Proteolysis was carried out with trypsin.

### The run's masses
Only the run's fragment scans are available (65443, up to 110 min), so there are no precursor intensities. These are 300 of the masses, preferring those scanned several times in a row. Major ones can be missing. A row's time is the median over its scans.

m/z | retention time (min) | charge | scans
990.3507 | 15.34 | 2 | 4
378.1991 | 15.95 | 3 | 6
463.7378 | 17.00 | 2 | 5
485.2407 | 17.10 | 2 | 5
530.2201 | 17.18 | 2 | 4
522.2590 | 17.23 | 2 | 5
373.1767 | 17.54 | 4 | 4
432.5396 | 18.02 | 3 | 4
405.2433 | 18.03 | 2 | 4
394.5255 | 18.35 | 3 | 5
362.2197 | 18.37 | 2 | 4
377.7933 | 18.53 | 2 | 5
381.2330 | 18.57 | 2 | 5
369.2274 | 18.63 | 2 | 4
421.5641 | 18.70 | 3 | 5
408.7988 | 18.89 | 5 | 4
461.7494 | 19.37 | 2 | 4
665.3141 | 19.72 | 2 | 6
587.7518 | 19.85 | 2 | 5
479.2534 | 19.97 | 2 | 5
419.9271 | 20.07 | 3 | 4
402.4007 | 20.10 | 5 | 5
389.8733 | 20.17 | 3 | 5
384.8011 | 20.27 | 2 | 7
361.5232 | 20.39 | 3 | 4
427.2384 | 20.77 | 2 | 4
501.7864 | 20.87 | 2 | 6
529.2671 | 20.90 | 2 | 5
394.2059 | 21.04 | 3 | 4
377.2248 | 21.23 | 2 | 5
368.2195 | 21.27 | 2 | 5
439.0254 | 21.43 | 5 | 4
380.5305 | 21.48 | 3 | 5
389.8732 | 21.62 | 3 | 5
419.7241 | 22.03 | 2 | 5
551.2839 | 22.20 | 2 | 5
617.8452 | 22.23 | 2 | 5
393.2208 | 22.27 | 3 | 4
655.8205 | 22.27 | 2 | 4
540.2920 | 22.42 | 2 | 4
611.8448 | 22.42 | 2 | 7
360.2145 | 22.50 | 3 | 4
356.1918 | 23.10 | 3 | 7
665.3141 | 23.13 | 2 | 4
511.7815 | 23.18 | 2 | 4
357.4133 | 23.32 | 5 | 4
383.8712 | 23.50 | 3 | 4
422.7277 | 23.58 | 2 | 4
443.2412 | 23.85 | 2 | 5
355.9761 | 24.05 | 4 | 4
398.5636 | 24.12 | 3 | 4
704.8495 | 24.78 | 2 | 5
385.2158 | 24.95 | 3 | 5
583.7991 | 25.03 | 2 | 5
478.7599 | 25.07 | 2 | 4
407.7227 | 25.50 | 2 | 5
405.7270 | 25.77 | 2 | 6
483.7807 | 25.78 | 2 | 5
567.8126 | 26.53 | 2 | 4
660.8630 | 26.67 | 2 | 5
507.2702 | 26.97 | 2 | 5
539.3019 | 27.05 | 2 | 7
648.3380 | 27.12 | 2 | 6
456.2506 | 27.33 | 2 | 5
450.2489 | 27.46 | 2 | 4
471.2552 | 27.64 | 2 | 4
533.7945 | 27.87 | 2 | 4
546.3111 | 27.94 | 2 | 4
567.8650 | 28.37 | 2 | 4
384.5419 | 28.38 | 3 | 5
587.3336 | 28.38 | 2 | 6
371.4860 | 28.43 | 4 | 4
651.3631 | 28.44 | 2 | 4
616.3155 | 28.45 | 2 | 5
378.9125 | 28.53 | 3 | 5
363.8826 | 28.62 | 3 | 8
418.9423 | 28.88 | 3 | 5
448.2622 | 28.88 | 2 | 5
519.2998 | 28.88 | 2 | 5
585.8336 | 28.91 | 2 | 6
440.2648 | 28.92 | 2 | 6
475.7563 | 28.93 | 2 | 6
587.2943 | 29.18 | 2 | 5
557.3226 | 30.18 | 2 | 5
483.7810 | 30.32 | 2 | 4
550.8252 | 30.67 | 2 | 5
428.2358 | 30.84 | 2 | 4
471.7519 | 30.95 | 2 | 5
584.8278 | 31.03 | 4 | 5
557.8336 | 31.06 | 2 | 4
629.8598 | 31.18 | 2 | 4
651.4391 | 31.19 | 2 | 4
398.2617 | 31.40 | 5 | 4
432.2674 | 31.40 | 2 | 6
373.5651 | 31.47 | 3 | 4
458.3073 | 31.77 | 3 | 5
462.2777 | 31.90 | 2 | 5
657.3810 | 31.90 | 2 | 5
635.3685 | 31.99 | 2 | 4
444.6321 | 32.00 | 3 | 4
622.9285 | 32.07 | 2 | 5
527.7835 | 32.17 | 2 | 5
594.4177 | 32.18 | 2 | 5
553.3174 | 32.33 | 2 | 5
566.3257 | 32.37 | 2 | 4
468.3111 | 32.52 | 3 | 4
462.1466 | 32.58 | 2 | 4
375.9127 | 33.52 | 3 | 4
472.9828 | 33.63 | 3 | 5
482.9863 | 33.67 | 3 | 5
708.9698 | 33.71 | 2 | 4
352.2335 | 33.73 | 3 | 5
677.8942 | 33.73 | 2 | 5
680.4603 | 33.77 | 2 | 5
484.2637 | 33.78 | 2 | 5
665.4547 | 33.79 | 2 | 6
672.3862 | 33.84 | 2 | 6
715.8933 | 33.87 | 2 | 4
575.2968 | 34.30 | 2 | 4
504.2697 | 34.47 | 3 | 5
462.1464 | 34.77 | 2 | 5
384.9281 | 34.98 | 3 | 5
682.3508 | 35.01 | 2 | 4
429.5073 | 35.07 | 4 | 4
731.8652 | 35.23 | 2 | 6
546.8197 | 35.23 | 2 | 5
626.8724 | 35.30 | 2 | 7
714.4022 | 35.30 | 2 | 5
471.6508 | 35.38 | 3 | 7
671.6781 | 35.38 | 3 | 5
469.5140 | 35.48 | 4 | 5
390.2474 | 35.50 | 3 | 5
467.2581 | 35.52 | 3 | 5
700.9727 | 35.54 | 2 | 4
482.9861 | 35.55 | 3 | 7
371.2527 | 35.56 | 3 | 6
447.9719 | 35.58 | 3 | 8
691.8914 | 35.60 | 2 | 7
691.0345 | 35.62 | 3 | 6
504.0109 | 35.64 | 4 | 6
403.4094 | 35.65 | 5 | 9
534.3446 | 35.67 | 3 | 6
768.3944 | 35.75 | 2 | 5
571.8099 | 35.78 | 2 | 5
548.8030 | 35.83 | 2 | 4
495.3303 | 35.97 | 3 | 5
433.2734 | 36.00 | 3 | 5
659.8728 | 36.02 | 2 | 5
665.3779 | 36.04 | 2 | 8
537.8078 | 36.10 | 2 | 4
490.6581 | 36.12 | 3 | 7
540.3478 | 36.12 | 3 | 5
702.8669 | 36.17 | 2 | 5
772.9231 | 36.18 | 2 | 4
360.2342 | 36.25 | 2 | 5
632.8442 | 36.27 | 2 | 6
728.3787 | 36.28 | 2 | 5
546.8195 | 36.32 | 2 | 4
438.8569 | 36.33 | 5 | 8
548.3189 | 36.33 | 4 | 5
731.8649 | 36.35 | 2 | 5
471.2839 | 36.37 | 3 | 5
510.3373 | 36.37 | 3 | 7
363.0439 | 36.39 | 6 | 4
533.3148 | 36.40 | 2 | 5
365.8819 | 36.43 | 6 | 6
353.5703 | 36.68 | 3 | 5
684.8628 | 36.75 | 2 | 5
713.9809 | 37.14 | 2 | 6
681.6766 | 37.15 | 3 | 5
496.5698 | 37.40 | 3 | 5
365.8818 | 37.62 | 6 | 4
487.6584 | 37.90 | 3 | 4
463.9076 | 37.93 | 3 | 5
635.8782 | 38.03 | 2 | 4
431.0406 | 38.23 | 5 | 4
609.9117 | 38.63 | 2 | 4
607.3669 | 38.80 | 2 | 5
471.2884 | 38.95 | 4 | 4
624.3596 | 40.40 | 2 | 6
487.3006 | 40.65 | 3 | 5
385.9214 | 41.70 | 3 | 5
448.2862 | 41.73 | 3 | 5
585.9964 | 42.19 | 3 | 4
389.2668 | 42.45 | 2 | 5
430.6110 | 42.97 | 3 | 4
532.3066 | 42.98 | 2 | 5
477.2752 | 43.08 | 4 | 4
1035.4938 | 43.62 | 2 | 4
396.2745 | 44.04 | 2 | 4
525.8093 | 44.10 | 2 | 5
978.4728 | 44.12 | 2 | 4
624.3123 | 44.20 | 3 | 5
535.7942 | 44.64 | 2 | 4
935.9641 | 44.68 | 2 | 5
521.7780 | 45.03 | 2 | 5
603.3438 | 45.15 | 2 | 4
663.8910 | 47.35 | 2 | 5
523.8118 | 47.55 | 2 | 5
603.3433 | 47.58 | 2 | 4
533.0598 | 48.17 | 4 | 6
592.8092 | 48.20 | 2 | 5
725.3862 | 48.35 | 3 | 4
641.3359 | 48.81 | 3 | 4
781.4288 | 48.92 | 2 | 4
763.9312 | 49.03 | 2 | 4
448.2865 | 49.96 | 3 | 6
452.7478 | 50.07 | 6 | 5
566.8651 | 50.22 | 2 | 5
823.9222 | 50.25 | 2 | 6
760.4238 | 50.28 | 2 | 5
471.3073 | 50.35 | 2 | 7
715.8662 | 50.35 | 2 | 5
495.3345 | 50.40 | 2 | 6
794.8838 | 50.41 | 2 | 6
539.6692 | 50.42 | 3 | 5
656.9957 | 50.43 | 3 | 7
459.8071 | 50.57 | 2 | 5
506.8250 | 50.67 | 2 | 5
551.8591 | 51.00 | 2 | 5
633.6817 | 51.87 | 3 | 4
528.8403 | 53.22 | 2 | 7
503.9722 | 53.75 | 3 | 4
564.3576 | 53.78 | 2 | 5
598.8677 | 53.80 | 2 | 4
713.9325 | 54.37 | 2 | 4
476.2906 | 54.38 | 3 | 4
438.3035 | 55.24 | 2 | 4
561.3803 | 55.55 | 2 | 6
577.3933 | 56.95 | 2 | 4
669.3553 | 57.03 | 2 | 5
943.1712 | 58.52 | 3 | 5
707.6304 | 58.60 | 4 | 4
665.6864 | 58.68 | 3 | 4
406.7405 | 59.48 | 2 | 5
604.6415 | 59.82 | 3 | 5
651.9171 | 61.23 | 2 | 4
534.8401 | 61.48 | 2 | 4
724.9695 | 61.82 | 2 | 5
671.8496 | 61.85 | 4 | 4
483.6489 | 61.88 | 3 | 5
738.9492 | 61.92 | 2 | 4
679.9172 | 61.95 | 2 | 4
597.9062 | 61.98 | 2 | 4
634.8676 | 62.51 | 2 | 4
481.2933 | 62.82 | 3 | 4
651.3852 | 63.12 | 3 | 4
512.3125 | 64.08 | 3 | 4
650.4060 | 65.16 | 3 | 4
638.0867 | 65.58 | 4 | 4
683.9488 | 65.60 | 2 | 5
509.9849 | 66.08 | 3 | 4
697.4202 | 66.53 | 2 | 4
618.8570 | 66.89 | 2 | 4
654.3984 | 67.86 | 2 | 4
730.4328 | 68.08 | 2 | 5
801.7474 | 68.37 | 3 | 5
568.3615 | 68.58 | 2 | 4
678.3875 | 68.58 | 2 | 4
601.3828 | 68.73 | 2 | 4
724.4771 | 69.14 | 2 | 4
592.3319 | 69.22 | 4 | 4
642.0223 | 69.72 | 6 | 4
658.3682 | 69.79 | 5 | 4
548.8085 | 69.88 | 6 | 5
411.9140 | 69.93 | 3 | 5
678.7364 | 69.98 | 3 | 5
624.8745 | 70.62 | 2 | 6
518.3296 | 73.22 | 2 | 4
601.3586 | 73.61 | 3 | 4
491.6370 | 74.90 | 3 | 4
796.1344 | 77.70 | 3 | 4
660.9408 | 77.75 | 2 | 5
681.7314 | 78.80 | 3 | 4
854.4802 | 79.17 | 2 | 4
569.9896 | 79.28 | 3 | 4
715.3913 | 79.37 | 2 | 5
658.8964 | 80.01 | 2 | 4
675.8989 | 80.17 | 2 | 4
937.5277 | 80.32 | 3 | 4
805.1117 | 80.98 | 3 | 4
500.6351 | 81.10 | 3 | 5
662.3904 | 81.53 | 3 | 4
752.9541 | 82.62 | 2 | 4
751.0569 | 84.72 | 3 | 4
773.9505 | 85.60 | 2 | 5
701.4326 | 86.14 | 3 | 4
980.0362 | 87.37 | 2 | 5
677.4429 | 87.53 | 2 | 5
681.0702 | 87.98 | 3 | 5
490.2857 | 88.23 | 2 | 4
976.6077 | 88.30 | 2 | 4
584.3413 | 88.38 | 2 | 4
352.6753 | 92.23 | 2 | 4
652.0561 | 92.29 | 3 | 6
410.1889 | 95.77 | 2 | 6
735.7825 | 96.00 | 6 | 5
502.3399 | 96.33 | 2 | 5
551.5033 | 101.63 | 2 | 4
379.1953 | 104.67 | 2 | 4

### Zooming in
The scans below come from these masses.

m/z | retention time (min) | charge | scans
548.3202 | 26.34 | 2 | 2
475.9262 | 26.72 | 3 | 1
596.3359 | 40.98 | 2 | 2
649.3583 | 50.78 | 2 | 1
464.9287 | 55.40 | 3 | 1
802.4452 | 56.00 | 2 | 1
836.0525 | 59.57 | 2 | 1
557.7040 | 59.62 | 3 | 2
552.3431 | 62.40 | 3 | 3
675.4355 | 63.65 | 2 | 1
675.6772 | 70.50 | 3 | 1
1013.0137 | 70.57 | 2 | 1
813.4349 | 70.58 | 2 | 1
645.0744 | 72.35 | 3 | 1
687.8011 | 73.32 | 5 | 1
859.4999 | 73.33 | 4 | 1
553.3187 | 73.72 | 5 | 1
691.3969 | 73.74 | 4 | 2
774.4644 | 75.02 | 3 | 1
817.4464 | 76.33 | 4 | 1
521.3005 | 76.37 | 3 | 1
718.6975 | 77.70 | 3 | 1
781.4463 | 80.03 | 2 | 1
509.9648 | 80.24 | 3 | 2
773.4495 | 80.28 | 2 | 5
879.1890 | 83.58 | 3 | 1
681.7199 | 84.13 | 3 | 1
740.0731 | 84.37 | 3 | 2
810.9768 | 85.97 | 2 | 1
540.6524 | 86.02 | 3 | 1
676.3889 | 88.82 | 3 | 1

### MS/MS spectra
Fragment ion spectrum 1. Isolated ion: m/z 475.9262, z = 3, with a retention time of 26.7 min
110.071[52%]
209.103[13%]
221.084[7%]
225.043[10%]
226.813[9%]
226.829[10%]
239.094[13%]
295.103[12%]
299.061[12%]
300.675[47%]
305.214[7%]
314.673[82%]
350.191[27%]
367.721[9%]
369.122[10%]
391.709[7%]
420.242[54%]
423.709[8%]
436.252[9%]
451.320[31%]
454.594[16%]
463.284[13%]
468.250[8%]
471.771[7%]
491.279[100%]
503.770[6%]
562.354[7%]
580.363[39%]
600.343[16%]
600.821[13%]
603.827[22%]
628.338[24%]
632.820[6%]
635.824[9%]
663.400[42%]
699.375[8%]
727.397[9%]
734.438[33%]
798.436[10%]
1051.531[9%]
Marked peaks: 451.320 is y1 +K[TMTpro], 580.363 is y2 +E, 727.397 is y3 +M[Oxidation], 798.436 is y4 +A, 468.250 is y5++ +H, 503.770 is y6++ +A, 420.242 is b1 +[TMTpro]-D, 491.279 is b2 +A, 628.338 is b3 +H, 314.673 is b3++, 699.375 is b4 +A, 350.191 is b4++, 423.709 is b5++ +M[Oxidation], 562.354 is y2-H2O, 663.400 is y3-CH4SO, 734.438 is y4-CH4SO, 436.252 is y5-CH4SO++, 471.771 is y6-CH4SO++, 463.284 is a2, 600.343 is a3, 454.594 is precursor-CH4SO+++, 209.103 is AH internal, 110.071 is imm. H, 305.214 is cleaved tag
Peptide call: [TMTpro]-DAHAM[Oxidation]EK[TMTpro]
Estimated probability: 0.99

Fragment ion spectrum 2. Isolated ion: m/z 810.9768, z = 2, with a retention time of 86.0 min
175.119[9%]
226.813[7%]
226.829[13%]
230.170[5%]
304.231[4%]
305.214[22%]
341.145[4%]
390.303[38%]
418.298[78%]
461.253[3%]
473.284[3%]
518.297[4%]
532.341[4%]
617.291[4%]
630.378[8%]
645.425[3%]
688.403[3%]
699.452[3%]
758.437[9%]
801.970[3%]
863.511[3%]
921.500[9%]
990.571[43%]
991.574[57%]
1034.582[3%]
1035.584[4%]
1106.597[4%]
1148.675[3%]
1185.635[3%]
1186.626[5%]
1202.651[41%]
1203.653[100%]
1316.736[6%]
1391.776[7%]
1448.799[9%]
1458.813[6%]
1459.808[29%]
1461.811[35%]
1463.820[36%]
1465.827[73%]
Marked peaks: 175.119 is y1 +R, 473.284 is y4 +NLA, 699.452 is y6 +LL, 990.571 is y9 +GAY, 1202.651 is y11 +PD, 418.298 is b1 +[TMTpro]-L, 630.378 is b3 +PD, 758.437 is b5 +GA, 921.500 is b6 +Y, 1034.582 is b7 +L, 1185.635 is y11-NH3, 390.303 is a1, 341.145 is PDGA internal, 617.291 is PDGAYL internal, 305.214 is cleaved tag, 991.574 is y9 isotope, 1035.584 is b7 isotope, 1203.653 is y11 isotope
Peptide call: [TMTpro]-LPDGAYLLNLAR isolated at M+1
Estimated probability: 0.99

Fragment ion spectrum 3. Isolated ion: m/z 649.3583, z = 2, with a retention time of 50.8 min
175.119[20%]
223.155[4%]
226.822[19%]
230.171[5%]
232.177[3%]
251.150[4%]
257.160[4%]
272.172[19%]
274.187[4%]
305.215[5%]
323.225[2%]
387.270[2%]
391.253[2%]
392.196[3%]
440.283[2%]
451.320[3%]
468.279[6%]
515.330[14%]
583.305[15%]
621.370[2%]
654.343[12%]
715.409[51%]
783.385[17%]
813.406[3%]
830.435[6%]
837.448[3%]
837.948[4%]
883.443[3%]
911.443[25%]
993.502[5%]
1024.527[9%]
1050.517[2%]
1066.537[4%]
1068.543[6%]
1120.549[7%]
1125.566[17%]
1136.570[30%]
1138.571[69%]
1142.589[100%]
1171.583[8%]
Marked peaks: 175.119 is y1 +R, 274.187 is y2 +V, 387.270 is y3 +I, 515.330 is y4 +Q, 715.409 is y6 +AE, 830.435 is y7 +D, 468.279 is b1 +[TMTpro]-Y, 583.305 is b2 +D, 654.343 is b3 +A, 783.385 is b4 +E, 911.443 is b5 +Q, 1024.527 is b6 +I, 257.160 is y2-NH3, 813.406 is y7-NH3, 440.283 is a1, 883.443 is a5, 305.215 is cleaved tag
Peptide call: [TMTpro]-YDAEQIVR
Estimated probability: 0.99

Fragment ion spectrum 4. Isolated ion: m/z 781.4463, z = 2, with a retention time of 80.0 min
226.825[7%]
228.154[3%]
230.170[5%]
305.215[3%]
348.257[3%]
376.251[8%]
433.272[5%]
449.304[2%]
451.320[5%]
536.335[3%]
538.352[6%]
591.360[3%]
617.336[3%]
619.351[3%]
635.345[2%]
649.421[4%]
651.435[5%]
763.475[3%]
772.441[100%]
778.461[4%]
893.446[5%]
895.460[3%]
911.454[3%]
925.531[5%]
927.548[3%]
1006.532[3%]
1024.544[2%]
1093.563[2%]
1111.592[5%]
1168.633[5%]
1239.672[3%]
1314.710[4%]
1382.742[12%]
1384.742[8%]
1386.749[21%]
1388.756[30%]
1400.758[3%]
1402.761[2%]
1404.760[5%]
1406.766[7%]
Marked peaks: 451.320 is y1 +K[TMTpro], 538.352 is y2 +S, 651.435 is y3 +L, 927.548 is y5 +FE, 376.251 is b1 +[TMTpro]-A, 433.272 is b2 +G, 635.345 is b3 +W[Oxidation], 911.454 is b5 +FE, 1024.544 is b6 +L, 1168.633 is y7-H2O, 617.336 is b3-H2O, 893.446 is b5-H2O, 1006.532 is b6-H2O, 1093.563 is b7-H2O, 348.257 is a1, 772.441 is precursor-H2O++, 305.215 is cleaved tag
Peptide call: [TMTpro]-AGW[Oxidation]FELSK[TMTpro]
Estimated probability: 0.90

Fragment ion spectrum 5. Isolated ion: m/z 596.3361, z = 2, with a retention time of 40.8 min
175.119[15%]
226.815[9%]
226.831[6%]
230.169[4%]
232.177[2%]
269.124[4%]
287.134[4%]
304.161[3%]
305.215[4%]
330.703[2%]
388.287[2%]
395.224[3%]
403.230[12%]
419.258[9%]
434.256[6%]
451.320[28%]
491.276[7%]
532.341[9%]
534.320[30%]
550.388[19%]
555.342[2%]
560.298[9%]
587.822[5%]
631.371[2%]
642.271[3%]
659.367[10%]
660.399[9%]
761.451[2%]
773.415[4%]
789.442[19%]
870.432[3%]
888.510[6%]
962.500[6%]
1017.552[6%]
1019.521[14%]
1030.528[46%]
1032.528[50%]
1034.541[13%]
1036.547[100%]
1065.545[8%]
Marked peaks: 175.119 is y1 +R, 304.161 is y2 +E, 403.230 is y3 +V, 773.415 is y6 +LQE, 419.258 is b1 +[TMTpro]-N, 532.341 is b2 +L, 660.399 is b3 +Q, 789.442 is b4 +E, 888.510 is b5 +V, 1017.552 is b6 +E, 287.134 is y2-NH3, 761.451 is a4, 587.822 is precursor-NH3++, 305.215 is cleaved tag
Peptide call: [TMTpro]-NLQEVER
Estimated probability: 0.99

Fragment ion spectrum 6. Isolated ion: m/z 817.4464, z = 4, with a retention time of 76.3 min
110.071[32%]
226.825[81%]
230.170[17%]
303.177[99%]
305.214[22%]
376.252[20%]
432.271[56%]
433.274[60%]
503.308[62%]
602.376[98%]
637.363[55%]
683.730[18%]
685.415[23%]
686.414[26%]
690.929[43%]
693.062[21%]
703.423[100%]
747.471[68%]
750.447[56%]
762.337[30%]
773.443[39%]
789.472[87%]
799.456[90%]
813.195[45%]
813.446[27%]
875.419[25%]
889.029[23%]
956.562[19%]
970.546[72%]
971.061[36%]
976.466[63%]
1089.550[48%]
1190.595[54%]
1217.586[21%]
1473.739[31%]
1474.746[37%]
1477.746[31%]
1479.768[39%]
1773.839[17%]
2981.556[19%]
Marked peaks: 303.177 is y2 +QR, 762.337 is y6, 875.419 is y7 +L, 976.466 is y8 +T, 1089.550 is y9 +L, 1190.595 is y10 +T, 1773.839 is y15, 376.252 is b1 +[TMTpro]-A, 637.363 is b3 +FN, 750.447 is b4 +L, 690.929 is b7++ +PTK[TMTpro], 747.471 is b8++ +L, 889.029 is b11++ +PEG, 693.062 is b13+++ +YH, 813.195 is precursor-NH3++++, 110.071 is imm. H, 305.214 is cleaved tag, 813.446 is precursor-NH3++++ isotope
Peptide call: [TMTpro]-AFNLPTK[TMTpro]LPEGYHTLTLTQDDQR
Estimated probability: 0.99

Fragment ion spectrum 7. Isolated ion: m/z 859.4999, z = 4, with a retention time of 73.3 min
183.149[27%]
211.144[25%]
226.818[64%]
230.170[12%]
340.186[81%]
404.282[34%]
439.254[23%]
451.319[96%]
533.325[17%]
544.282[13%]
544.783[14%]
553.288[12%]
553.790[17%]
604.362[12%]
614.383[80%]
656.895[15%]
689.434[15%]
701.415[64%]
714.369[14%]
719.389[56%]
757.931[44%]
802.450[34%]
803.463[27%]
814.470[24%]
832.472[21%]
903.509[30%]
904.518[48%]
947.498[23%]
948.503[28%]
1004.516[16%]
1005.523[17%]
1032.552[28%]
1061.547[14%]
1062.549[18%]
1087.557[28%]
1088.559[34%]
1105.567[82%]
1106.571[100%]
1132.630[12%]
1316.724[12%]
Marked peaks: 451.319 is y1 +K[TMTpro], 904.518 is y11++, 656.895 is b6++, 757.931 is b8++ +MA, 814.470 is b9++ +L
Peptide call: [TMTpro]-TK[TMTpro]LEMTMALPTPEAAQETK[TMTpro]K[TMTpro]
Estimated probability: 0.60
Other possibilities: anything else (0.40)

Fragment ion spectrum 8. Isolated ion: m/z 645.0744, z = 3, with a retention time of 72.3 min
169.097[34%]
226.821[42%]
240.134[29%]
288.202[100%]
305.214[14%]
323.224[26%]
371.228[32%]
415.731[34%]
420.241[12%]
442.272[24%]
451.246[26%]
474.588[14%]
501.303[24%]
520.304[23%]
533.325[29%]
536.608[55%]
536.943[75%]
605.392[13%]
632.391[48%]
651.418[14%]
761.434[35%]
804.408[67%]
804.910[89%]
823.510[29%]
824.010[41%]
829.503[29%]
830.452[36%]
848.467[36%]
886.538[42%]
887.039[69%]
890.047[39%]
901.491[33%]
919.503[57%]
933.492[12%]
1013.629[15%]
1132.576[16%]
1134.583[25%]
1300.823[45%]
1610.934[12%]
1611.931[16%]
Marked peaks: 288.202 is y2 +IR, 1300.823 is y9, 520.304 is b3 +[TMTpro]-SAG, 829.503 is b6 +IPV, 886.538 is b7 +G, 823.510 is b11++, 305.214 is cleaved tag, 824.010 is b11++ isotope
Peptide call: [TMTpro]-SAGIPVGVIK[TMTpro]DIR
Estimated probability: 0.90

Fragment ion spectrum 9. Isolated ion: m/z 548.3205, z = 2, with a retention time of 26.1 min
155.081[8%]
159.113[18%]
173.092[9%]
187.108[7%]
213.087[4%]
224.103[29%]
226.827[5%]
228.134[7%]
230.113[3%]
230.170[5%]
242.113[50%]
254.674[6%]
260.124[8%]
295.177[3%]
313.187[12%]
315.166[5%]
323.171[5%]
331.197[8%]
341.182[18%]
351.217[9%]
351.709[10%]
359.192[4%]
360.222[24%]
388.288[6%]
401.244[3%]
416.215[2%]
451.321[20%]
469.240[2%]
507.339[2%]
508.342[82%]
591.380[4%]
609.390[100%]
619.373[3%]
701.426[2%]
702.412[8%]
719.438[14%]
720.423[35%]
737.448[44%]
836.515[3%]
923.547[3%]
Marked peaks: 451.321 is y1 +K[TMTpro], 508.342 is y2 +G, 609.390 is y3 +T, 737.448 is y4 +Q, 836.515 is y5 +V, 923.547 is y6 +S, 173.092 is b2 +AT, 260.124 is b3 +S, 359.192 is b4 +V, 591.380 is y3-H2O, 719.438 is y4-H2O, 720.423 is y4-NH3, 360.222 is y4-H2O++, 155.081 is b2-H2O, 242.113 is b3-H2O, 341.182 is b4-H2O, 469.240 is b5-H2O, 331.197 is a4, 159.113 is SV-CO internal, 187.108 is SV internal, 228.134 is VQ internal, 230.113 is QT internal, 315.166 is SVQ internal, 416.215 is TSVQ internal
Peptide call: ATSVQTGK[TMTpro]
Estimated probability: 0.99

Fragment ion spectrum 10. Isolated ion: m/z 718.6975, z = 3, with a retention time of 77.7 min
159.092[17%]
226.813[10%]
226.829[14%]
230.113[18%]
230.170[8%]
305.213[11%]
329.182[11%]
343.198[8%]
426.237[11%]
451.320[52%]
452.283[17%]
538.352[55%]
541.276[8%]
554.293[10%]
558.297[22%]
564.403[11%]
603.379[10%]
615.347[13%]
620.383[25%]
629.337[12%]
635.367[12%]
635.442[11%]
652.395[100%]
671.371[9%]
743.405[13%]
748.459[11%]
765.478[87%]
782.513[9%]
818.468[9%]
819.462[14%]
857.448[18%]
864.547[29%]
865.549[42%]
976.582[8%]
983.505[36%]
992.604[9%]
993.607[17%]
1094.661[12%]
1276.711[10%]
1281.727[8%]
Marked peaks: 558.297 is y5, 629.337 is y6 +A, 983.505 is y9 +PAW, 452.283 is b1 +[TMTpro]-F, 615.347 is b2 +Y, 743.405 is b3 +Q, 857.448 is b4 +N, 541.276 is y5-NH3, 159.092 is imm. W, 305.213 is cleaved tag
Peptide call: [TMTpro]-FYQNWQPAWAPGTQR
Estimated probability: 0.99
Likely also present: [TMTpro]-QAVTNPQNTLFAIK[TMTpro], charge 3, m/z 718.42; its peaks: 451.320 is y1, 564.403 is y2, 603.379 is b3, 635.442 is y3, 782.513 is y4, 818.468 is b5

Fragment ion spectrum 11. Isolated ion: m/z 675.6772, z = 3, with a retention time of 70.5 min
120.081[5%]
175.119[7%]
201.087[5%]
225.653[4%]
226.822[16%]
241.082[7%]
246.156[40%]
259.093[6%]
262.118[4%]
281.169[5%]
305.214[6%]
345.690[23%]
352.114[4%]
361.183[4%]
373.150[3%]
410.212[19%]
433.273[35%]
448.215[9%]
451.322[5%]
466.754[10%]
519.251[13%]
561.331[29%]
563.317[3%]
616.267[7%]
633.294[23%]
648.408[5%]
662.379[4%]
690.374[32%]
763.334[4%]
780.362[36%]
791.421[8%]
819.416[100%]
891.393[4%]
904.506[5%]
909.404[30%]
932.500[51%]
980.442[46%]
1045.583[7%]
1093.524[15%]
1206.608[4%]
Marked peaks: 175.119 is y1 +R, 246.156 is y2 +A, 361.183 is y3 +D, 448.215 is y4 +S, 519.251 is y5 +A, 633.294 is y6 +N, 780.362 is y7 +F, 909.404 is y8 +E, 980.442 is y9 +A, 1093.524 is y10 +L, 1206.608 is y11 +L, 433.273 is b1 +[TMTpro]-Q, 561.331 is b2 +Q, 690.374 is b3 +E, 819.416 is b4 +E, 932.500 is b5 +L, 1045.583 is b6 +L, 616.267 is y6-NH3, 763.334 is y7-NH3, 891.393 is y8-H2O, 662.379 is a3, 791.421 is a4, 904.506 is a5, 201.087 is AE internal, 241.082 is EE-H2O internal, 259.093 is EE internal, 262.118 is FN internal, 120.081 is imm. F, 305.214 is cleaved tag
Peptide call: [TMTpro]-QQEELLAEFNASDAR
Estimated probability: 0.99

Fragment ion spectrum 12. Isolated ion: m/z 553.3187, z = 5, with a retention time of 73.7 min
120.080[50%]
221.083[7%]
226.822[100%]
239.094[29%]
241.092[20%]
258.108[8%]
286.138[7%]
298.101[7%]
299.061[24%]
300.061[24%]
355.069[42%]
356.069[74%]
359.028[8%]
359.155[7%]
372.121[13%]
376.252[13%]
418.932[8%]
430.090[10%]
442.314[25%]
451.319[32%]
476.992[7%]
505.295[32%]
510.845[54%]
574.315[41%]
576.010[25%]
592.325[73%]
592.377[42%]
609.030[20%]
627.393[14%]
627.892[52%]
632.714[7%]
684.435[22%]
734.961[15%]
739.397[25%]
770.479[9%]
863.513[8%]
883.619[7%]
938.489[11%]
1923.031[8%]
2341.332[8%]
Marked peaks: 451.319 is y1 +K[TMTpro], 883.619 is y2 +K[TMTpro], 442.314 is y2++, 510.845 is y3++ +H, 592.377 is y4++ +Y, 627.892 is y5++ +A, 418.932 is y5+++, 684.435 is y6++ +L, 734.961 is y7++ +T, 770.479 is y8++ +A, 863.513 is y10++ +AD, 576.010 is y10+++, 609.030 is y11+++ +V, 632.714 is y12+++ +A, 376.252 is b1 +[TMTpro]-A, 505.295 is b2 +E, 592.325 is b3 +S, 739.397 is b4 +F, 938.489 is b6 +QA, 574.315 is b3-H2O, 258.108 is ADA internal, 286.138 is VAD internal, 359.155 is ADAT internal, 120.080 is imm. F
Peptide call: [TMTpro]-AESFQAVADATLAYHK[TMTpro]K[TMTpro]
Estimated probability: 0.99

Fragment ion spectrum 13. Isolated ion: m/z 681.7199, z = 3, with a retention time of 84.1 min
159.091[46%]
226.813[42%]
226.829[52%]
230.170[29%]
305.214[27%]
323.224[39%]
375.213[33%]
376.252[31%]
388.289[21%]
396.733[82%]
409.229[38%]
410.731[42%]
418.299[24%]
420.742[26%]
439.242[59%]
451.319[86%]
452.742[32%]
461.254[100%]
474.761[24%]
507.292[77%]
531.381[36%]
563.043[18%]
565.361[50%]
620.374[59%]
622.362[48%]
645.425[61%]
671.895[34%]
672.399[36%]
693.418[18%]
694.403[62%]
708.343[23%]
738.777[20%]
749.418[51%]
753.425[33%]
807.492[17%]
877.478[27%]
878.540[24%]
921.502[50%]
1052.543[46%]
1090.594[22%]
Marked peaks: 451.319 is y1 +K[TMTpro], 565.361 is y2 +N, 694.403 is y3 +E, 807.492 is y4 +I, 418.299 is b1 +[TMTpro]-L, 531.381 is b2 +L, 645.425 is b3 +N, 921.502 is b5 +M[Oxidation]E, 1052.543 is b6 +M, 305.214 is cleaved tag
Peptide call: [TMTpro]-LLNM[Oxidation]EMLAIENK[TMTpro]
Estimated probability: 0.99

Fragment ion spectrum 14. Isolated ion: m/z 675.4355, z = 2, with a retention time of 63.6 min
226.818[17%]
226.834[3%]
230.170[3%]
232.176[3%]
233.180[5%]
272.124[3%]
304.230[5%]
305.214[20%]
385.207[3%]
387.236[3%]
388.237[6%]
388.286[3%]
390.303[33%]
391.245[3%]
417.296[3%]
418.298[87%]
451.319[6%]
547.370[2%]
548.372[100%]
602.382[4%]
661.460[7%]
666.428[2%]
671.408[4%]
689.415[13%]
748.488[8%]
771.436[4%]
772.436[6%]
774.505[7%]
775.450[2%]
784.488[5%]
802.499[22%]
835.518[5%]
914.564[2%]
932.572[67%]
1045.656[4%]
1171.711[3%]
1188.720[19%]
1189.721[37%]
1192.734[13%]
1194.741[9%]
Marked peaks: 451.319 is y1 +K[TMTpro], 548.372 is y2 +P, 661.460 is y3 +L, 748.488 is y4 +S, 835.518 is y5 +S, 932.572 is y6 +P, 418.298 is b1 +[TMTpro]-L, 602.382 is b3 +PS, 689.415 is b4 +S, 802.499 is b5 +L, 914.564 is y6-H2O, 671.408 is b4-H2O, 784.488 is b5-H2O, 390.303 is a1, 774.505 is a5, 666.428 is precursor-H2O++, 272.124 is PSS internal, 385.207 is PSSL internal, 305.214 is cleaved tag
Peptide call: [TMTpro]-LPSSLPK[TMTpro]
Estimated probability: 0.99

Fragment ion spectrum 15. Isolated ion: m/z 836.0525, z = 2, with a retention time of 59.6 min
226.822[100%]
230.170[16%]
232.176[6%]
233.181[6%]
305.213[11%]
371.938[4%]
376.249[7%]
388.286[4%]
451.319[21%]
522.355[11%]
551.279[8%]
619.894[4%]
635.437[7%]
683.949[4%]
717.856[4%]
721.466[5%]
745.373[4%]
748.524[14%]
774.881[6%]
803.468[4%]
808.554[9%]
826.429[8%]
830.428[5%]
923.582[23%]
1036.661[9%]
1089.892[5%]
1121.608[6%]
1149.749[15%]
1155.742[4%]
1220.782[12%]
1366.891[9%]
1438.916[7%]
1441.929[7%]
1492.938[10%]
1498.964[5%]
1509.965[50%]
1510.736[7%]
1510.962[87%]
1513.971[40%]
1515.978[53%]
Marked peaks: 451.319 is y1 +K[TMTpro], 522.355 is y2 +A, 635.437 is y3 +L, 748.524 is y4 +L, 376.249 is b1 +[TMTpro]-A, 808.554 is b2 +K[TMTpro], 923.582 is b3 +D, 1036.661 is b4 +L, 1149.749 is b5 +L, 1220.782 is b6 +A, 305.213 is cleaved tag
Peptide call: [TMTpro]-AK[TMTpro]DLLAK[TMTpro]
Estimated probability: 0.99

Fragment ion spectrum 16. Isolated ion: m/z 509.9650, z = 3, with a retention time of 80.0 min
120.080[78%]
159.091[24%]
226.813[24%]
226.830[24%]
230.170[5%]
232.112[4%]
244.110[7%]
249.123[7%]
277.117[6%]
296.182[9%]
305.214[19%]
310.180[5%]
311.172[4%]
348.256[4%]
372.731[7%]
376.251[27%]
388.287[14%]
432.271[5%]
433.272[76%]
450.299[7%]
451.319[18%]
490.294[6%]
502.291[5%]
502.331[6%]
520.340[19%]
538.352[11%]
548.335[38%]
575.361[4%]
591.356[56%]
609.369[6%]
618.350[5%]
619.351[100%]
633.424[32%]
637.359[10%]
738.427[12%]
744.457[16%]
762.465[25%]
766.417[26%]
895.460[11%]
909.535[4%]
Compared with scan 4, the neutral mass is about 34.00 Da lighter. Shared peaks include scan 4's b1, b2 and y1.
Marked peaks: 451.319 is y1 +K[TMTpro], 520.340 is y2 +S[Dehydrated], 633.424 is y3 +L, 762.465 is y4 +E, 909.535 is y5 +F, 376.251 is b1 +[TMTpro]-A, 433.272 is b2 +G, 619.351 is b3 +W, 766.417 is b4 +F, 895.460 is b5 +E, 502.331 is y2-H2O, 744.457 is y4-H2O, 372.731 is y4-H2O++, 348.256 is a1, 591.356 is a3, 738.427 is a4, 249.123 is FE-CO internal, 277.117 is FE internal, 120.080 is imm. F, 159.091 is imm. W, 305.214 is cleaved tag
Peptide call: [TMTpro]-AGWFELS[Dehydrated]K[TMTpro]
Estimated probability: 0.90

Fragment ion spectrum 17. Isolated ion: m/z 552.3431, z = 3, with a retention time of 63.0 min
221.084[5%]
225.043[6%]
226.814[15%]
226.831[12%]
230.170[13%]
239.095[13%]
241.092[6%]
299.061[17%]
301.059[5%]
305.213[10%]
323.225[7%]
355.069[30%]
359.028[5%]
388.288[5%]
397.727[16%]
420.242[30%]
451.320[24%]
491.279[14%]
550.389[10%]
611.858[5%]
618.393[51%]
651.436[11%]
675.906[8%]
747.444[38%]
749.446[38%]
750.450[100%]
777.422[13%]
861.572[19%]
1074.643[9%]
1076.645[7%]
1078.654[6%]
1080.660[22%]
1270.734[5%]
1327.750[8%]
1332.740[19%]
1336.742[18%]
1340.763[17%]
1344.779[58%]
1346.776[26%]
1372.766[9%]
Marked peaks: 451.320 is y1 +K[TMTpro], 550.389 is y2 +V, 651.436 is y3 +T, 861.572 is y5 +PL, 618.393 is y8++ +AFR, 420.242 is b1 +[TMTpro]-N[Deamidated], 491.279 is b2 +A, 397.727 is b4++ +FR, 777.422 is b4-NH3, 305.213 is cleaved tag
Peptide call: [TMTpro]-N[Deamidated]AFRPLTVK[TMTpro]
Estimated probability: 0.99

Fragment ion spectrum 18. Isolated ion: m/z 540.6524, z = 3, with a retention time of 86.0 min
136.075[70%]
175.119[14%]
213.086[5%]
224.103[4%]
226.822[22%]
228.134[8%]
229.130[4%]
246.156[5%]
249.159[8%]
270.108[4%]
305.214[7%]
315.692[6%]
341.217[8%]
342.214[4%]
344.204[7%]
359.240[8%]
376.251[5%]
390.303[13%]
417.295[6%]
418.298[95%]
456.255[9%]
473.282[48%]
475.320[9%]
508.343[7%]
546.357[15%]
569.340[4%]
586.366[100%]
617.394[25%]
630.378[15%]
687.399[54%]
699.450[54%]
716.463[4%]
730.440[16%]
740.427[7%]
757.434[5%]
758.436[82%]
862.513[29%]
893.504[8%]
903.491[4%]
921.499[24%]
Marked peaks: 175.119 is y1 +R, 246.156 is y2 +A, 359.240 is y3 +L, 473.282 is y4 +N, 586.366 is y5 +L, 699.450 is y6 +L, 862.513 is y7 +Y, 418.298 is b1 +[TMTpro]-L, 630.378 is b3 +PD, 687.399 is b4 +G, 758.436 is b5 +A, 921.499 is b6 +Y, 229.130 is y2-NH3, 342.214 is y3-NH3, 456.255 is y4-NH3, 569.340 is y5-NH3, 740.427 is b5-H2O, 903.491 is b6-H2O, 390.303 is a1, 730.440 is a5, 893.504 is a6, 213.086 is PD internal, 228.134 is LN internal, 270.108 is PDG internal, 341.217 is LLN internal, 136.075 is imm. Y, 305.214 is cleaved tag
Peptide call: [TMTpro]-LPDGAYLLNLAR
Estimated probability: 0.99

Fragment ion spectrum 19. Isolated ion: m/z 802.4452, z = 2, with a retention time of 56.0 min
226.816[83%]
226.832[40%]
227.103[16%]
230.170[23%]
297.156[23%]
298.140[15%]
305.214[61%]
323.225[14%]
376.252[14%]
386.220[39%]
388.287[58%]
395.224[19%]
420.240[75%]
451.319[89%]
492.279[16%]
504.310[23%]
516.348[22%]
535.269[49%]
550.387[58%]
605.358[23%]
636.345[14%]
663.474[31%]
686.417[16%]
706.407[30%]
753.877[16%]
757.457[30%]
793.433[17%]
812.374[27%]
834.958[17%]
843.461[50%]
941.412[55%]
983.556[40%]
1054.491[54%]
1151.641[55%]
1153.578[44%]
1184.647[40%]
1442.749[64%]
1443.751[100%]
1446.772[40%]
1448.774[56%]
Marked peaks: 451.319 is y1 +K[TMTpro], 550.387 is y2 +V, 663.474 is y3 +I, 1184.647 is y7, 420.240 is b1 +[TMTpro]-N[Deamidated], 535.269 is b2 +D, 812.374 is b4 +YN, 941.412 is b5 +E, 1054.491 is b6 +I, 1153.578 is b7 +V, 793.433 is precursor-H2O++, 305.214 is cleaved tag
Peptide call: [TMTpro]-N[Deamidated]DYNEIVK[TMTpro]
Estimated probability: 0.99

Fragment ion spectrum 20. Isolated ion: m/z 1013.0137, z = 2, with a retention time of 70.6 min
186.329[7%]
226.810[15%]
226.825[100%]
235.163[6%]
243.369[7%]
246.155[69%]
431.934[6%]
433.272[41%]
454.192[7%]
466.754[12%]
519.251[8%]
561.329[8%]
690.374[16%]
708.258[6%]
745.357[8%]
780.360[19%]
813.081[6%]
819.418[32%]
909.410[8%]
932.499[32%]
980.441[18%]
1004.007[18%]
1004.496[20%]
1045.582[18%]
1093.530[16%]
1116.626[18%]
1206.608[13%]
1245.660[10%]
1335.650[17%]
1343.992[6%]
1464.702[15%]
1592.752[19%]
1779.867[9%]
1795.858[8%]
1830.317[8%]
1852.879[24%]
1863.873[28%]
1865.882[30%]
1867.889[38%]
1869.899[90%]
Same neutral mass as scan 11, in a different charge state and at about the same time. Recurring here: that scan's b6, y2, y5, y7, y8, y9, y10 and y11.
Marked peaks: 246.155 is y2 +AR, 519.251 is y5 +ASD, 780.360 is y7 +FN, 909.410 is y8 +E, 980.441 is y9 +A, 1093.530 is y10 +L, 1206.608 is y11 +L, 1335.650 is y12 +E, 1464.702 is y13 +E, 1592.752 is y14 +Q, 433.272 is b1 +[TMTpro]-Q, 561.329 is b2 +Q, 690.374 is b3 +E, 819.418 is b4 +E, 932.499 is b5 +L, 1045.582 is b6 +L, 1116.626 is b7 +A, 1245.660 is b8 +E, 1779.867 is b13, 1004.007 is precursor-H2O++, 1004.496 is precursor-NH3++
Peptide call: [TMTpro]-QQEELLAEFNASDAR
Estimated probability: 0.99

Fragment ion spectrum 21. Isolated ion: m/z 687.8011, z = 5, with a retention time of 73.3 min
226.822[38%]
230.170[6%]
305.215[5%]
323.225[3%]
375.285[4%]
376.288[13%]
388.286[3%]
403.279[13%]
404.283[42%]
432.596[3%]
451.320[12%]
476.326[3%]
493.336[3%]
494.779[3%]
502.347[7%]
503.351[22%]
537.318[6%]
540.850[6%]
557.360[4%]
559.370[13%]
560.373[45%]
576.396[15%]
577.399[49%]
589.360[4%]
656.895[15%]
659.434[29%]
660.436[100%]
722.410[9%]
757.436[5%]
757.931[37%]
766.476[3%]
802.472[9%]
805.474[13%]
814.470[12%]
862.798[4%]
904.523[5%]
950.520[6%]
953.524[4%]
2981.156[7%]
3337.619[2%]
Marked peaks: 451.320 is y1 +K[TMTpro], 557.360 is y4++ +ETK[TMTpro], 805.474 is y9++, 537.318 is y9+++, 904.523 is y11++ +PT, 476.326 is b3++ +[TMTpro]-TK[TMTpro]L, 540.850 is b4++ +E, 656.895 is b6++ +MT, 722.410 is b7++ +M, 757.931 is b8++ +A, 814.470 is b9++ +L, 305.215 is cleaved tag
Peptide call: [TMTpro]-TK[TMTpro]LEMTMALPTPEAAQETK[TMTpro]K[TMTpro]
Estimated probability: 0.90

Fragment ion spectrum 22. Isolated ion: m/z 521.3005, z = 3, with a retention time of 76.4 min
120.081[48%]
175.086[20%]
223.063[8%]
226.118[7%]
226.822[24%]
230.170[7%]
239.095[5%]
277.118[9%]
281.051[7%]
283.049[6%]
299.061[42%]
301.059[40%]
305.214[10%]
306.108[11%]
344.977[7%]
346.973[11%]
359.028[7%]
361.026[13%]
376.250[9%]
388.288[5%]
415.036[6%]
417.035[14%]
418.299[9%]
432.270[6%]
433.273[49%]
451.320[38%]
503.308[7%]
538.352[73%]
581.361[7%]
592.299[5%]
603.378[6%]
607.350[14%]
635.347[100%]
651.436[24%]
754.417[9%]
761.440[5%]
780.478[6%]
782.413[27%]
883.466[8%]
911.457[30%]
Same neutral mass as scan 4, in a different charge state, but 4 min earlier. The peaks in common include scan 4's b1, b2, b3, b5, y1, y2 and y3.
Marked peaks: 451.320 is y1 +K[TMTpro], 538.352 is y2 +S, 651.436 is y3 +L, 780.478 is y4 +E, 376.250 is b1 +[TMTpro]-A, 433.273 is b2 +G, 635.347 is b3 +W[Oxidation], 782.413 is b4 +F, 911.457 is b5 +E, 607.350 is a3, 754.417 is a4, 883.466 is a5, 277.118 is FE internal, 120.081 is imm. F, 305.214 is cleaved tag
Peptide call: [TMTpro]-AGW[Oxidation]FELSK[TMTpro]
Estimated probability: 0.90

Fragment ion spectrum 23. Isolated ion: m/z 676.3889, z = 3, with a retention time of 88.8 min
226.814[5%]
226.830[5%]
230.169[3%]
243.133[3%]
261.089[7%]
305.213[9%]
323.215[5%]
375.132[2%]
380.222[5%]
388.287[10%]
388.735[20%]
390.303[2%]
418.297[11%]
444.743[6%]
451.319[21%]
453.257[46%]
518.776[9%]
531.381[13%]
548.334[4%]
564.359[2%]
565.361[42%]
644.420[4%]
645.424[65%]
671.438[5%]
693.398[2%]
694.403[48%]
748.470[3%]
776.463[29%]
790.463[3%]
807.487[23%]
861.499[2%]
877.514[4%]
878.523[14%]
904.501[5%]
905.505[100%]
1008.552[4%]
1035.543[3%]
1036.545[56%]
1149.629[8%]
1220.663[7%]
Against scan 13, the neutral mass is about 15.99 Da lighter. Recurring here: that scan's b1, b2, b3, y1, y2, y3 and y4. Moved by the same mass: scan 13's b5 to 905.505, b6 to 1036.545.
Marked peaks: 451.319 is y1 +K[TMTpro], 565.361 is y2 +N, 694.403 is y3 +E, 807.487 is y4 +I, 878.523 is y5 +A, 418.297 is b1 +[TMTpro]-L, 531.381 is b2 +L, 645.424 is b3 +N, 776.463 is b4 +M, 905.505 is b5 +E, 1036.545 is b6 +M, 1149.629 is b7 +L, 1220.663 is b8 +A, 548.334 is y2-NH3, 790.463 is y4-NH3, 861.499 is y5-NH3, 390.303 is a1, 748.470 is a4, 877.514 is a5, 1008.552 is a6, 243.133 is IE internal, 261.089 is ME internal, 375.132 is NME internal, 305.213 is cleaved tag
Peptide call: [TMTpro]-LLNMEMLAIENK[TMTpro]
Estimated probability: 0.99

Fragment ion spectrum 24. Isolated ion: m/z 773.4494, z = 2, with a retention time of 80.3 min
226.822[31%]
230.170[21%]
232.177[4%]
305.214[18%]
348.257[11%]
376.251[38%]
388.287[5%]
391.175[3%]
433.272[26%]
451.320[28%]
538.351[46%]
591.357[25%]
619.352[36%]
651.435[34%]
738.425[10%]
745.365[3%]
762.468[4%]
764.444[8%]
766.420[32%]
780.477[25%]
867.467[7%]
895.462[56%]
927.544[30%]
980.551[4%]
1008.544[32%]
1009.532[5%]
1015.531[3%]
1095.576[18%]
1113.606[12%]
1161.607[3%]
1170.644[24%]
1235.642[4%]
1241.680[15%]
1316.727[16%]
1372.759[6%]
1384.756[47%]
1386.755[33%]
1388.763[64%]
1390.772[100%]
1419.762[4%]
Compared with scan 4, the neutral mass is about 15.99 Da lighter. The peaks in common include scan 4's b1, b2, y1, y2, y3 and y5. Shifted by that mass: scan 4's b3 to 619.352, b5 to 895.462, b6 to 1008.544.
Marked peaks: 451.320 is y1 +K[TMTpro], 538.351 is y2 +S, 651.435 is y3 +L, 780.477 is y4 +E, 927.544 is y5 +F, 1170.644 is y7 +GW, 376.251 is b1 +[TMTpro]-A, 433.272 is b2 +G, 619.352 is b3 +W, 766.420 is b4 +F, 895.462 is b5 +E, 1008.544 is b6 +L, 1095.576 is b7 +S, 762.468 is y4-H2O, 348.257 is a1, 591.357 is a3, 738.425 is a4, 867.467 is a5, 980.551 is a6, 764.444 is precursor-H2O++, 391.175 is GWF internal, 305.214 is cleaved tag
Peptide call: [TMTpro]-AGWFELSK[TMTpro]
Estimated probability: 0.99

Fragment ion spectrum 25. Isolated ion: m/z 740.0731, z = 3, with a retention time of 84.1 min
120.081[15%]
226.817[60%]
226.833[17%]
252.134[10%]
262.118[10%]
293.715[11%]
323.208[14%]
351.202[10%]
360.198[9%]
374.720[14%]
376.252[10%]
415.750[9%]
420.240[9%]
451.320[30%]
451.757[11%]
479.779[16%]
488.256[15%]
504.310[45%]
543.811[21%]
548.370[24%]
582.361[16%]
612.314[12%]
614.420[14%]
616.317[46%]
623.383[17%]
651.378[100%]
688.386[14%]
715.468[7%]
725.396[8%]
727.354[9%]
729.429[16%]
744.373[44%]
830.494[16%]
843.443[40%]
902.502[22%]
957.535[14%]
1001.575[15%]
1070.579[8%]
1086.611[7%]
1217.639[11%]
Marked peaks: 360.198 is y4, 488.256 is y6 +GA, 616.317 is y8 +GA, 744.373 is y9 +Q, 843.443 is y10 +V, 1070.579 is y12 +NL, 1217.639 is y13 +F, 376.252 is b1 +[TMTpro]-A, 504.310 is b2 +Q, 651.378 is b3 +F, 902.502 is b6 +PPG, 1001.575 is b7 +V, 727.354 is y9-NH3, 623.383 is a3, 252.134 is PPG internal, 262.118 is FN internal, 351.202 is PPGV internal, 612.314 is PPGVFN internal, 120.081 is imm. F
Peptide call: [TMTpro]-AQFPPGVFNLVQGAGAAGGR
Estimated probability: 0.99

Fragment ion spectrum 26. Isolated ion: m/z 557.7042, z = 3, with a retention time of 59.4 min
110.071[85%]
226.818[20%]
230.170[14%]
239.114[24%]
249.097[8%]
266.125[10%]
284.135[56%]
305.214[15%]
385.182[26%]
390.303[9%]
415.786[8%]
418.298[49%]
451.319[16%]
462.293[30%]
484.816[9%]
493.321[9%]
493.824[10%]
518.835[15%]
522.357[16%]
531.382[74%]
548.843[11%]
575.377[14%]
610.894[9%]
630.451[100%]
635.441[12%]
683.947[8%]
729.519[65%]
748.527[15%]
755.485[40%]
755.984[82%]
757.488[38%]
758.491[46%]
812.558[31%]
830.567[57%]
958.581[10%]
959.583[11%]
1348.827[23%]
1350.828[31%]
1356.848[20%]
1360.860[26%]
Same neutral mass as scan 15, in a different charge state and at about the same time. Shared peaks include that scan's y1, y2, y3 and y4.
Marked peaks: 451.319 is y1 +K[TMTpro], 522.357 is y2 +A, 635.441 is y3 +L, 748.527 is y4 +L, 462.293 is b3++ +[TMTpro]-AK[TMTpro]D, 518.835 is b4++ +L, 575.377 is b5++ +L, 610.894 is b6++ +A, 305.214 is cleaved tag
Peptide call: [TMTpro]-AK[TMTpro]DLLAK[TMTpro]
Estimated probability: 0.90
Likely also present: [TMTpro]-LIVVTHQ, charge 2, m/z 557.35; its peaks: 284.135 is y2, 385.182 is y3, 531.382 is b2, 630.451 is b3, 729.519 is b4, 830.567 is b5

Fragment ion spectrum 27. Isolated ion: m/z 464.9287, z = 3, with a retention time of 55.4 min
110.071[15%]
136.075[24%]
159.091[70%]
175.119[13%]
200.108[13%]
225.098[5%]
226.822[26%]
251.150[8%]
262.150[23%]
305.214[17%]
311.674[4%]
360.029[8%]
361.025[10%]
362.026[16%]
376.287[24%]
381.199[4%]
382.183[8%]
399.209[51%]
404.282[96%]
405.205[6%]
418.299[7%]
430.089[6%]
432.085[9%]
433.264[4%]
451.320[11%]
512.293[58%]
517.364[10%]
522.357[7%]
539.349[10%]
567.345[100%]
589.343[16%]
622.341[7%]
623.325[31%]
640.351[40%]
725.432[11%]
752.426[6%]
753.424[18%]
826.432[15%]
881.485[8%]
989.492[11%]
Marked peaks: 175.119 is y1 +R, 262.150 is y2 +S, 399.209 is y3 +H, 200.108 is y3++, 512.293 is y4 +L, 640.351 is y5 +Q, 826.432 is y6 +W, 989.492 is y7 +Y, 404.282 is b1 +[TMTpro]-V, 567.345 is b2 +Y, 753.424 is b3 +W, 881.485 is b4 +Q, 381.199 is y3-H2O, 382.183 is y3-NH3, 622.341 is y5-H2O, 623.325 is y5-NH3, 311.674 is y5-H2O++, 405.205 is y6-NH3++, 376.287 is a1, 539.349 is a2, 725.432 is a3, 225.098 is HS internal, 251.150 is LH internal, 110.071 is imm. H, 136.075 is imm. Y, 159.091 is imm. W, 305.214 is cleaved tag
Peptide call: [TMTpro]-VYWQLHSR
Estimated probability: 0.99

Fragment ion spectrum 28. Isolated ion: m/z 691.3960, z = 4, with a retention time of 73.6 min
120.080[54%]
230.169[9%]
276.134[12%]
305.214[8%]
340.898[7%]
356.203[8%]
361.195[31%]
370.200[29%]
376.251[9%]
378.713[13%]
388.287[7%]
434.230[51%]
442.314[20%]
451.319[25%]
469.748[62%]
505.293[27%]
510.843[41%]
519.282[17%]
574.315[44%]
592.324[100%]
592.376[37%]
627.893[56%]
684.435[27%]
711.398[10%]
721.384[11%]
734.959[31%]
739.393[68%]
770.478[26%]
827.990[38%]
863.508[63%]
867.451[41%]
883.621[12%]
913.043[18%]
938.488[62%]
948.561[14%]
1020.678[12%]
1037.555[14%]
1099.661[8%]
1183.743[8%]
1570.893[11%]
The same neutral mass as scan 12, in a different charge state and at about the same time. Recurring here: scan 12's y2++, y3++, y4++, y5++, y6++, y7++, y8++ and y10++.
Marked peaks: 451.319 is y1 +K[TMTpro], 883.621 is y2 +K[TMTpro], 442.314 is y2++, 1020.678 is y3 +H, 510.843 is y3++, 340.898 is y3+++, 1183.743 is y4 +Y, 592.376 is y4++, 627.893 is y5++ +A, 684.435 is y6++ +L, 734.959 is y7++ +T, 770.478 is y8++ +A, 827.990 is y9++ +D, 863.508 is y10++ +A, 913.043 is y11++ +V, 948.561 is y12++ +A, 376.251 is b1 +[TMTpro]-A, 505.293 is b2 +E, 592.324 is b3 +S, 739.393 is b4 +F, 867.451 is b5 +Q, 938.488 is b6 +A, 1037.555 is b7 +V, 574.315 is b3-H2O, 721.384 is b4-H2O, 711.398 is a4, 276.134 is FQ internal, 120.080 is imm. F, 305.214 is cleaved tag
Peptide call: [TMTpro]-AESFQAVADATLAYHK[TMTpro]K[TMTpro]
Estimated probability: 0.99

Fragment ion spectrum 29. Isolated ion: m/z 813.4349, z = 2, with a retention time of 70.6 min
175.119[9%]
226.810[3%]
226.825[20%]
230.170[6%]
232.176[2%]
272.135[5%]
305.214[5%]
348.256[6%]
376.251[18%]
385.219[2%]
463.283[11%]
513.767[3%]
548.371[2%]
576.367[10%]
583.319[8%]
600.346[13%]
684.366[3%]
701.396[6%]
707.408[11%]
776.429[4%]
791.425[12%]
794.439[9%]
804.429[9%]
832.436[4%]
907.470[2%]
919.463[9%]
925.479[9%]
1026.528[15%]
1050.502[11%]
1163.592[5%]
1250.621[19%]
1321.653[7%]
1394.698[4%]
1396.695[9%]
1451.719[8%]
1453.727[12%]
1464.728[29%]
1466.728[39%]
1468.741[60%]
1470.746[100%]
Marked peaks: 175.119 is y1 +R, 600.346 is y5, 701.396 is y6 +T, 832.436 is y7 +M, 919.463 is y8 +S, 1050.502 is y9 +M, 1163.592 is y10 +L, 1250.621 is y11 +S, 376.251 is b1 +[TMTpro]-A, 463.283 is b2 +S, 576.367 is b3 +L, 707.408 is b4 +M, 794.439 is b5 +S, 925.479 is b6 +M, 1026.528 is b7 +T, 272.135 is y2-NH3, 385.219 is y3-NH3, 583.319 is y5-NH3, 684.366 is y6-NH3, 776.429 is b5-H2O, 907.470 is b6-H2O, 348.256 is a1, 548.371 is a3, 804.429 is precursor-H2O++, 305.214 is cleaved tag
Peptide call: [TMTpro]-ASLMSMTPTLNR
Estimated probability: 0.99

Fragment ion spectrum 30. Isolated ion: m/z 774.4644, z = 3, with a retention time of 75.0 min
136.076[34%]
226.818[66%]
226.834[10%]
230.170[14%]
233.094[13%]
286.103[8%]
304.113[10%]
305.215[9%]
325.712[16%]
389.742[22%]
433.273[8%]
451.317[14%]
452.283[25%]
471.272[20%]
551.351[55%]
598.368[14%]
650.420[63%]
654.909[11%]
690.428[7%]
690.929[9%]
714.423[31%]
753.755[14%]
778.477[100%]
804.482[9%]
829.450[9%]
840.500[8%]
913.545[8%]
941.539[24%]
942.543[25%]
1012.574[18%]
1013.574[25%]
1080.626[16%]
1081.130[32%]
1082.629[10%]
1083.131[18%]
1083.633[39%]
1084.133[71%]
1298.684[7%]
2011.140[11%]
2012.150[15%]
Marked peaks: 714.423 is y6, 829.450 is y7 +D, 942.543 is y8 +I, 1013.574 is y9 +A, 433.273 is b1 +[TMTpro]-Q, 598.368 is b6++, 654.909 is b7++ +L, 690.428 is b8++ +A, 804.482 is b10++ +ID, 305.215 is cleaved tag, 690.929 is b8++ isotope
Peptide call: [TMTpro]-QTGK[TMTpro]TALAIDAIINQR
Estimated probability: 0.90

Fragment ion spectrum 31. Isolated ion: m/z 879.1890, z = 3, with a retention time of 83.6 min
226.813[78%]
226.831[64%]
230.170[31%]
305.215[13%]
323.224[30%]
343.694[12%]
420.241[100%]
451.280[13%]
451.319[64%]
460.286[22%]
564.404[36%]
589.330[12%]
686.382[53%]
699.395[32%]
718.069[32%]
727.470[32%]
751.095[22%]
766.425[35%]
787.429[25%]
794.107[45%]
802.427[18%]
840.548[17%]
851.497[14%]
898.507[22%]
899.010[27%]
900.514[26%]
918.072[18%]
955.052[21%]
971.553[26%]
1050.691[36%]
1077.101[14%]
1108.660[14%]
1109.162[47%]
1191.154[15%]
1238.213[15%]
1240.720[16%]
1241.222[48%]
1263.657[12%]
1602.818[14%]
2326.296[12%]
Marked peaks: 451.319 is y1 +K[TMTpro], 564.404 is y2 +L, 727.470 is y3 +Y, 840.548 is y4 +L, 1050.691 is y6 +PL, 1108.660 is y14++, 420.241 is b1 +[TMTpro]-D, 802.427 is b5, 699.395 is b7++ +K[TMTpro]Y, 898.507 is b11++, 955.052 is b12++ +L, 305.215 is cleaved tag, 899.010 is b11++ isotope
Peptide call: [TMTpro]-DPAVDK[TMTpro]YSTPLLYLK[TMTpro]
Estimated probability: 0.99

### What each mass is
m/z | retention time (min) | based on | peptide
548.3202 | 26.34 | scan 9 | ATSVQTGK[TMTpro]
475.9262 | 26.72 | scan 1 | [TMTpro]-DAHAM[Oxidation]EK[TMTpro]
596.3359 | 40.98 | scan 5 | [TMTpro]-NLQEVER
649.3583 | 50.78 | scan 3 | [TMTpro]-YDAEQIVR
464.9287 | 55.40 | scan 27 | [TMTpro]-VYWQLHSR
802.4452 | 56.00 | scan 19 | [TMTpro]-N[Deamidated]DYNEIVK[TMTpro]
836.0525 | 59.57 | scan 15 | [TMTpro]-AK[TMTpro]DLLAK[TMTpro]
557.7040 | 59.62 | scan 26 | [TMTpro]-AK[TMTpro]DLLAK[TMTpro]
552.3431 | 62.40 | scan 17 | [TMTpro]-N[Deamidated]AFRPLTVK[TMTpro]
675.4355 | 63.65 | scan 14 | [TMTpro]-LPSSLPK[TMTpro]
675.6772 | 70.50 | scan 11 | [TMTpro]-QQEELLAEFNASDAR
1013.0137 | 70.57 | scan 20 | [TMTpro]-QQEELLAEFNASDAR
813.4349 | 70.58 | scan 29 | [TMTpro]-ASLMSMTPTLNR
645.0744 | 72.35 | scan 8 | [TMTpro]-SAGIPVGVIK[TMTpro]DIR
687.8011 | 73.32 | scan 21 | [TMTpro]-TK[TMTpro]LEMTMALPTPEAAQETK[TMTpro]K[TMTpro]
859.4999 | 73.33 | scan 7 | [TMTpro]-TK[TMTpro]LEMTMALPTPEAAQETK[TMTpro]K[TMTpro] (uncertain)
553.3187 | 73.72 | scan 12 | [TMTpro]-AESFQAVADATLAYHK[TMTpro]K[TMTpro]
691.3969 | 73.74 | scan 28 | [TMTpro]-AESFQAVADATLAYHK[TMTpro]K[TMTpro]
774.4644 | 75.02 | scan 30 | [TMTpro]-QTGK[TMTpro]TALAIDAIINQR
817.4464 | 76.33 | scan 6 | [TMTpro]-AFNLPTK[TMTpro]LPEGYHTLTLTQDDQR
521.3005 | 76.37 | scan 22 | [TMTpro]-AGW[Oxidation]FELSK[TMTpro]
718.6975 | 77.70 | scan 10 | [TMTpro]-FYQNWQPAWAPGTQR
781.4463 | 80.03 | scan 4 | [TMTpro]-AGW[Oxidation]FELSK[TMTpro]
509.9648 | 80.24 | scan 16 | [TMTpro]-AGWFELS[Dehydrated]K[TMTpro]
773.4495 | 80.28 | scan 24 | [TMTpro]-AGWFELSK[TMTpro]
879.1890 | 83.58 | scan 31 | [TMTpro]-DPAVDK[TMTpro]YSTPLLYLK[TMTpro]
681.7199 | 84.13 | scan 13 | [TMTpro]-LLNM[Oxidation]EMLAIENK[TMTpro]
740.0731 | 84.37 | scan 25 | [TMTpro]-AQFPPGVFNLVQGAGAAGGR
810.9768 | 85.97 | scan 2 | [TMTpro]-LPDGAYLLNLAR isolated at M+1
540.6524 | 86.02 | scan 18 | [TMTpro]-LPDGAYLLNLAR
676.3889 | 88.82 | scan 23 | [TMTpro]-LLNMEMLAIENK[TMTpro]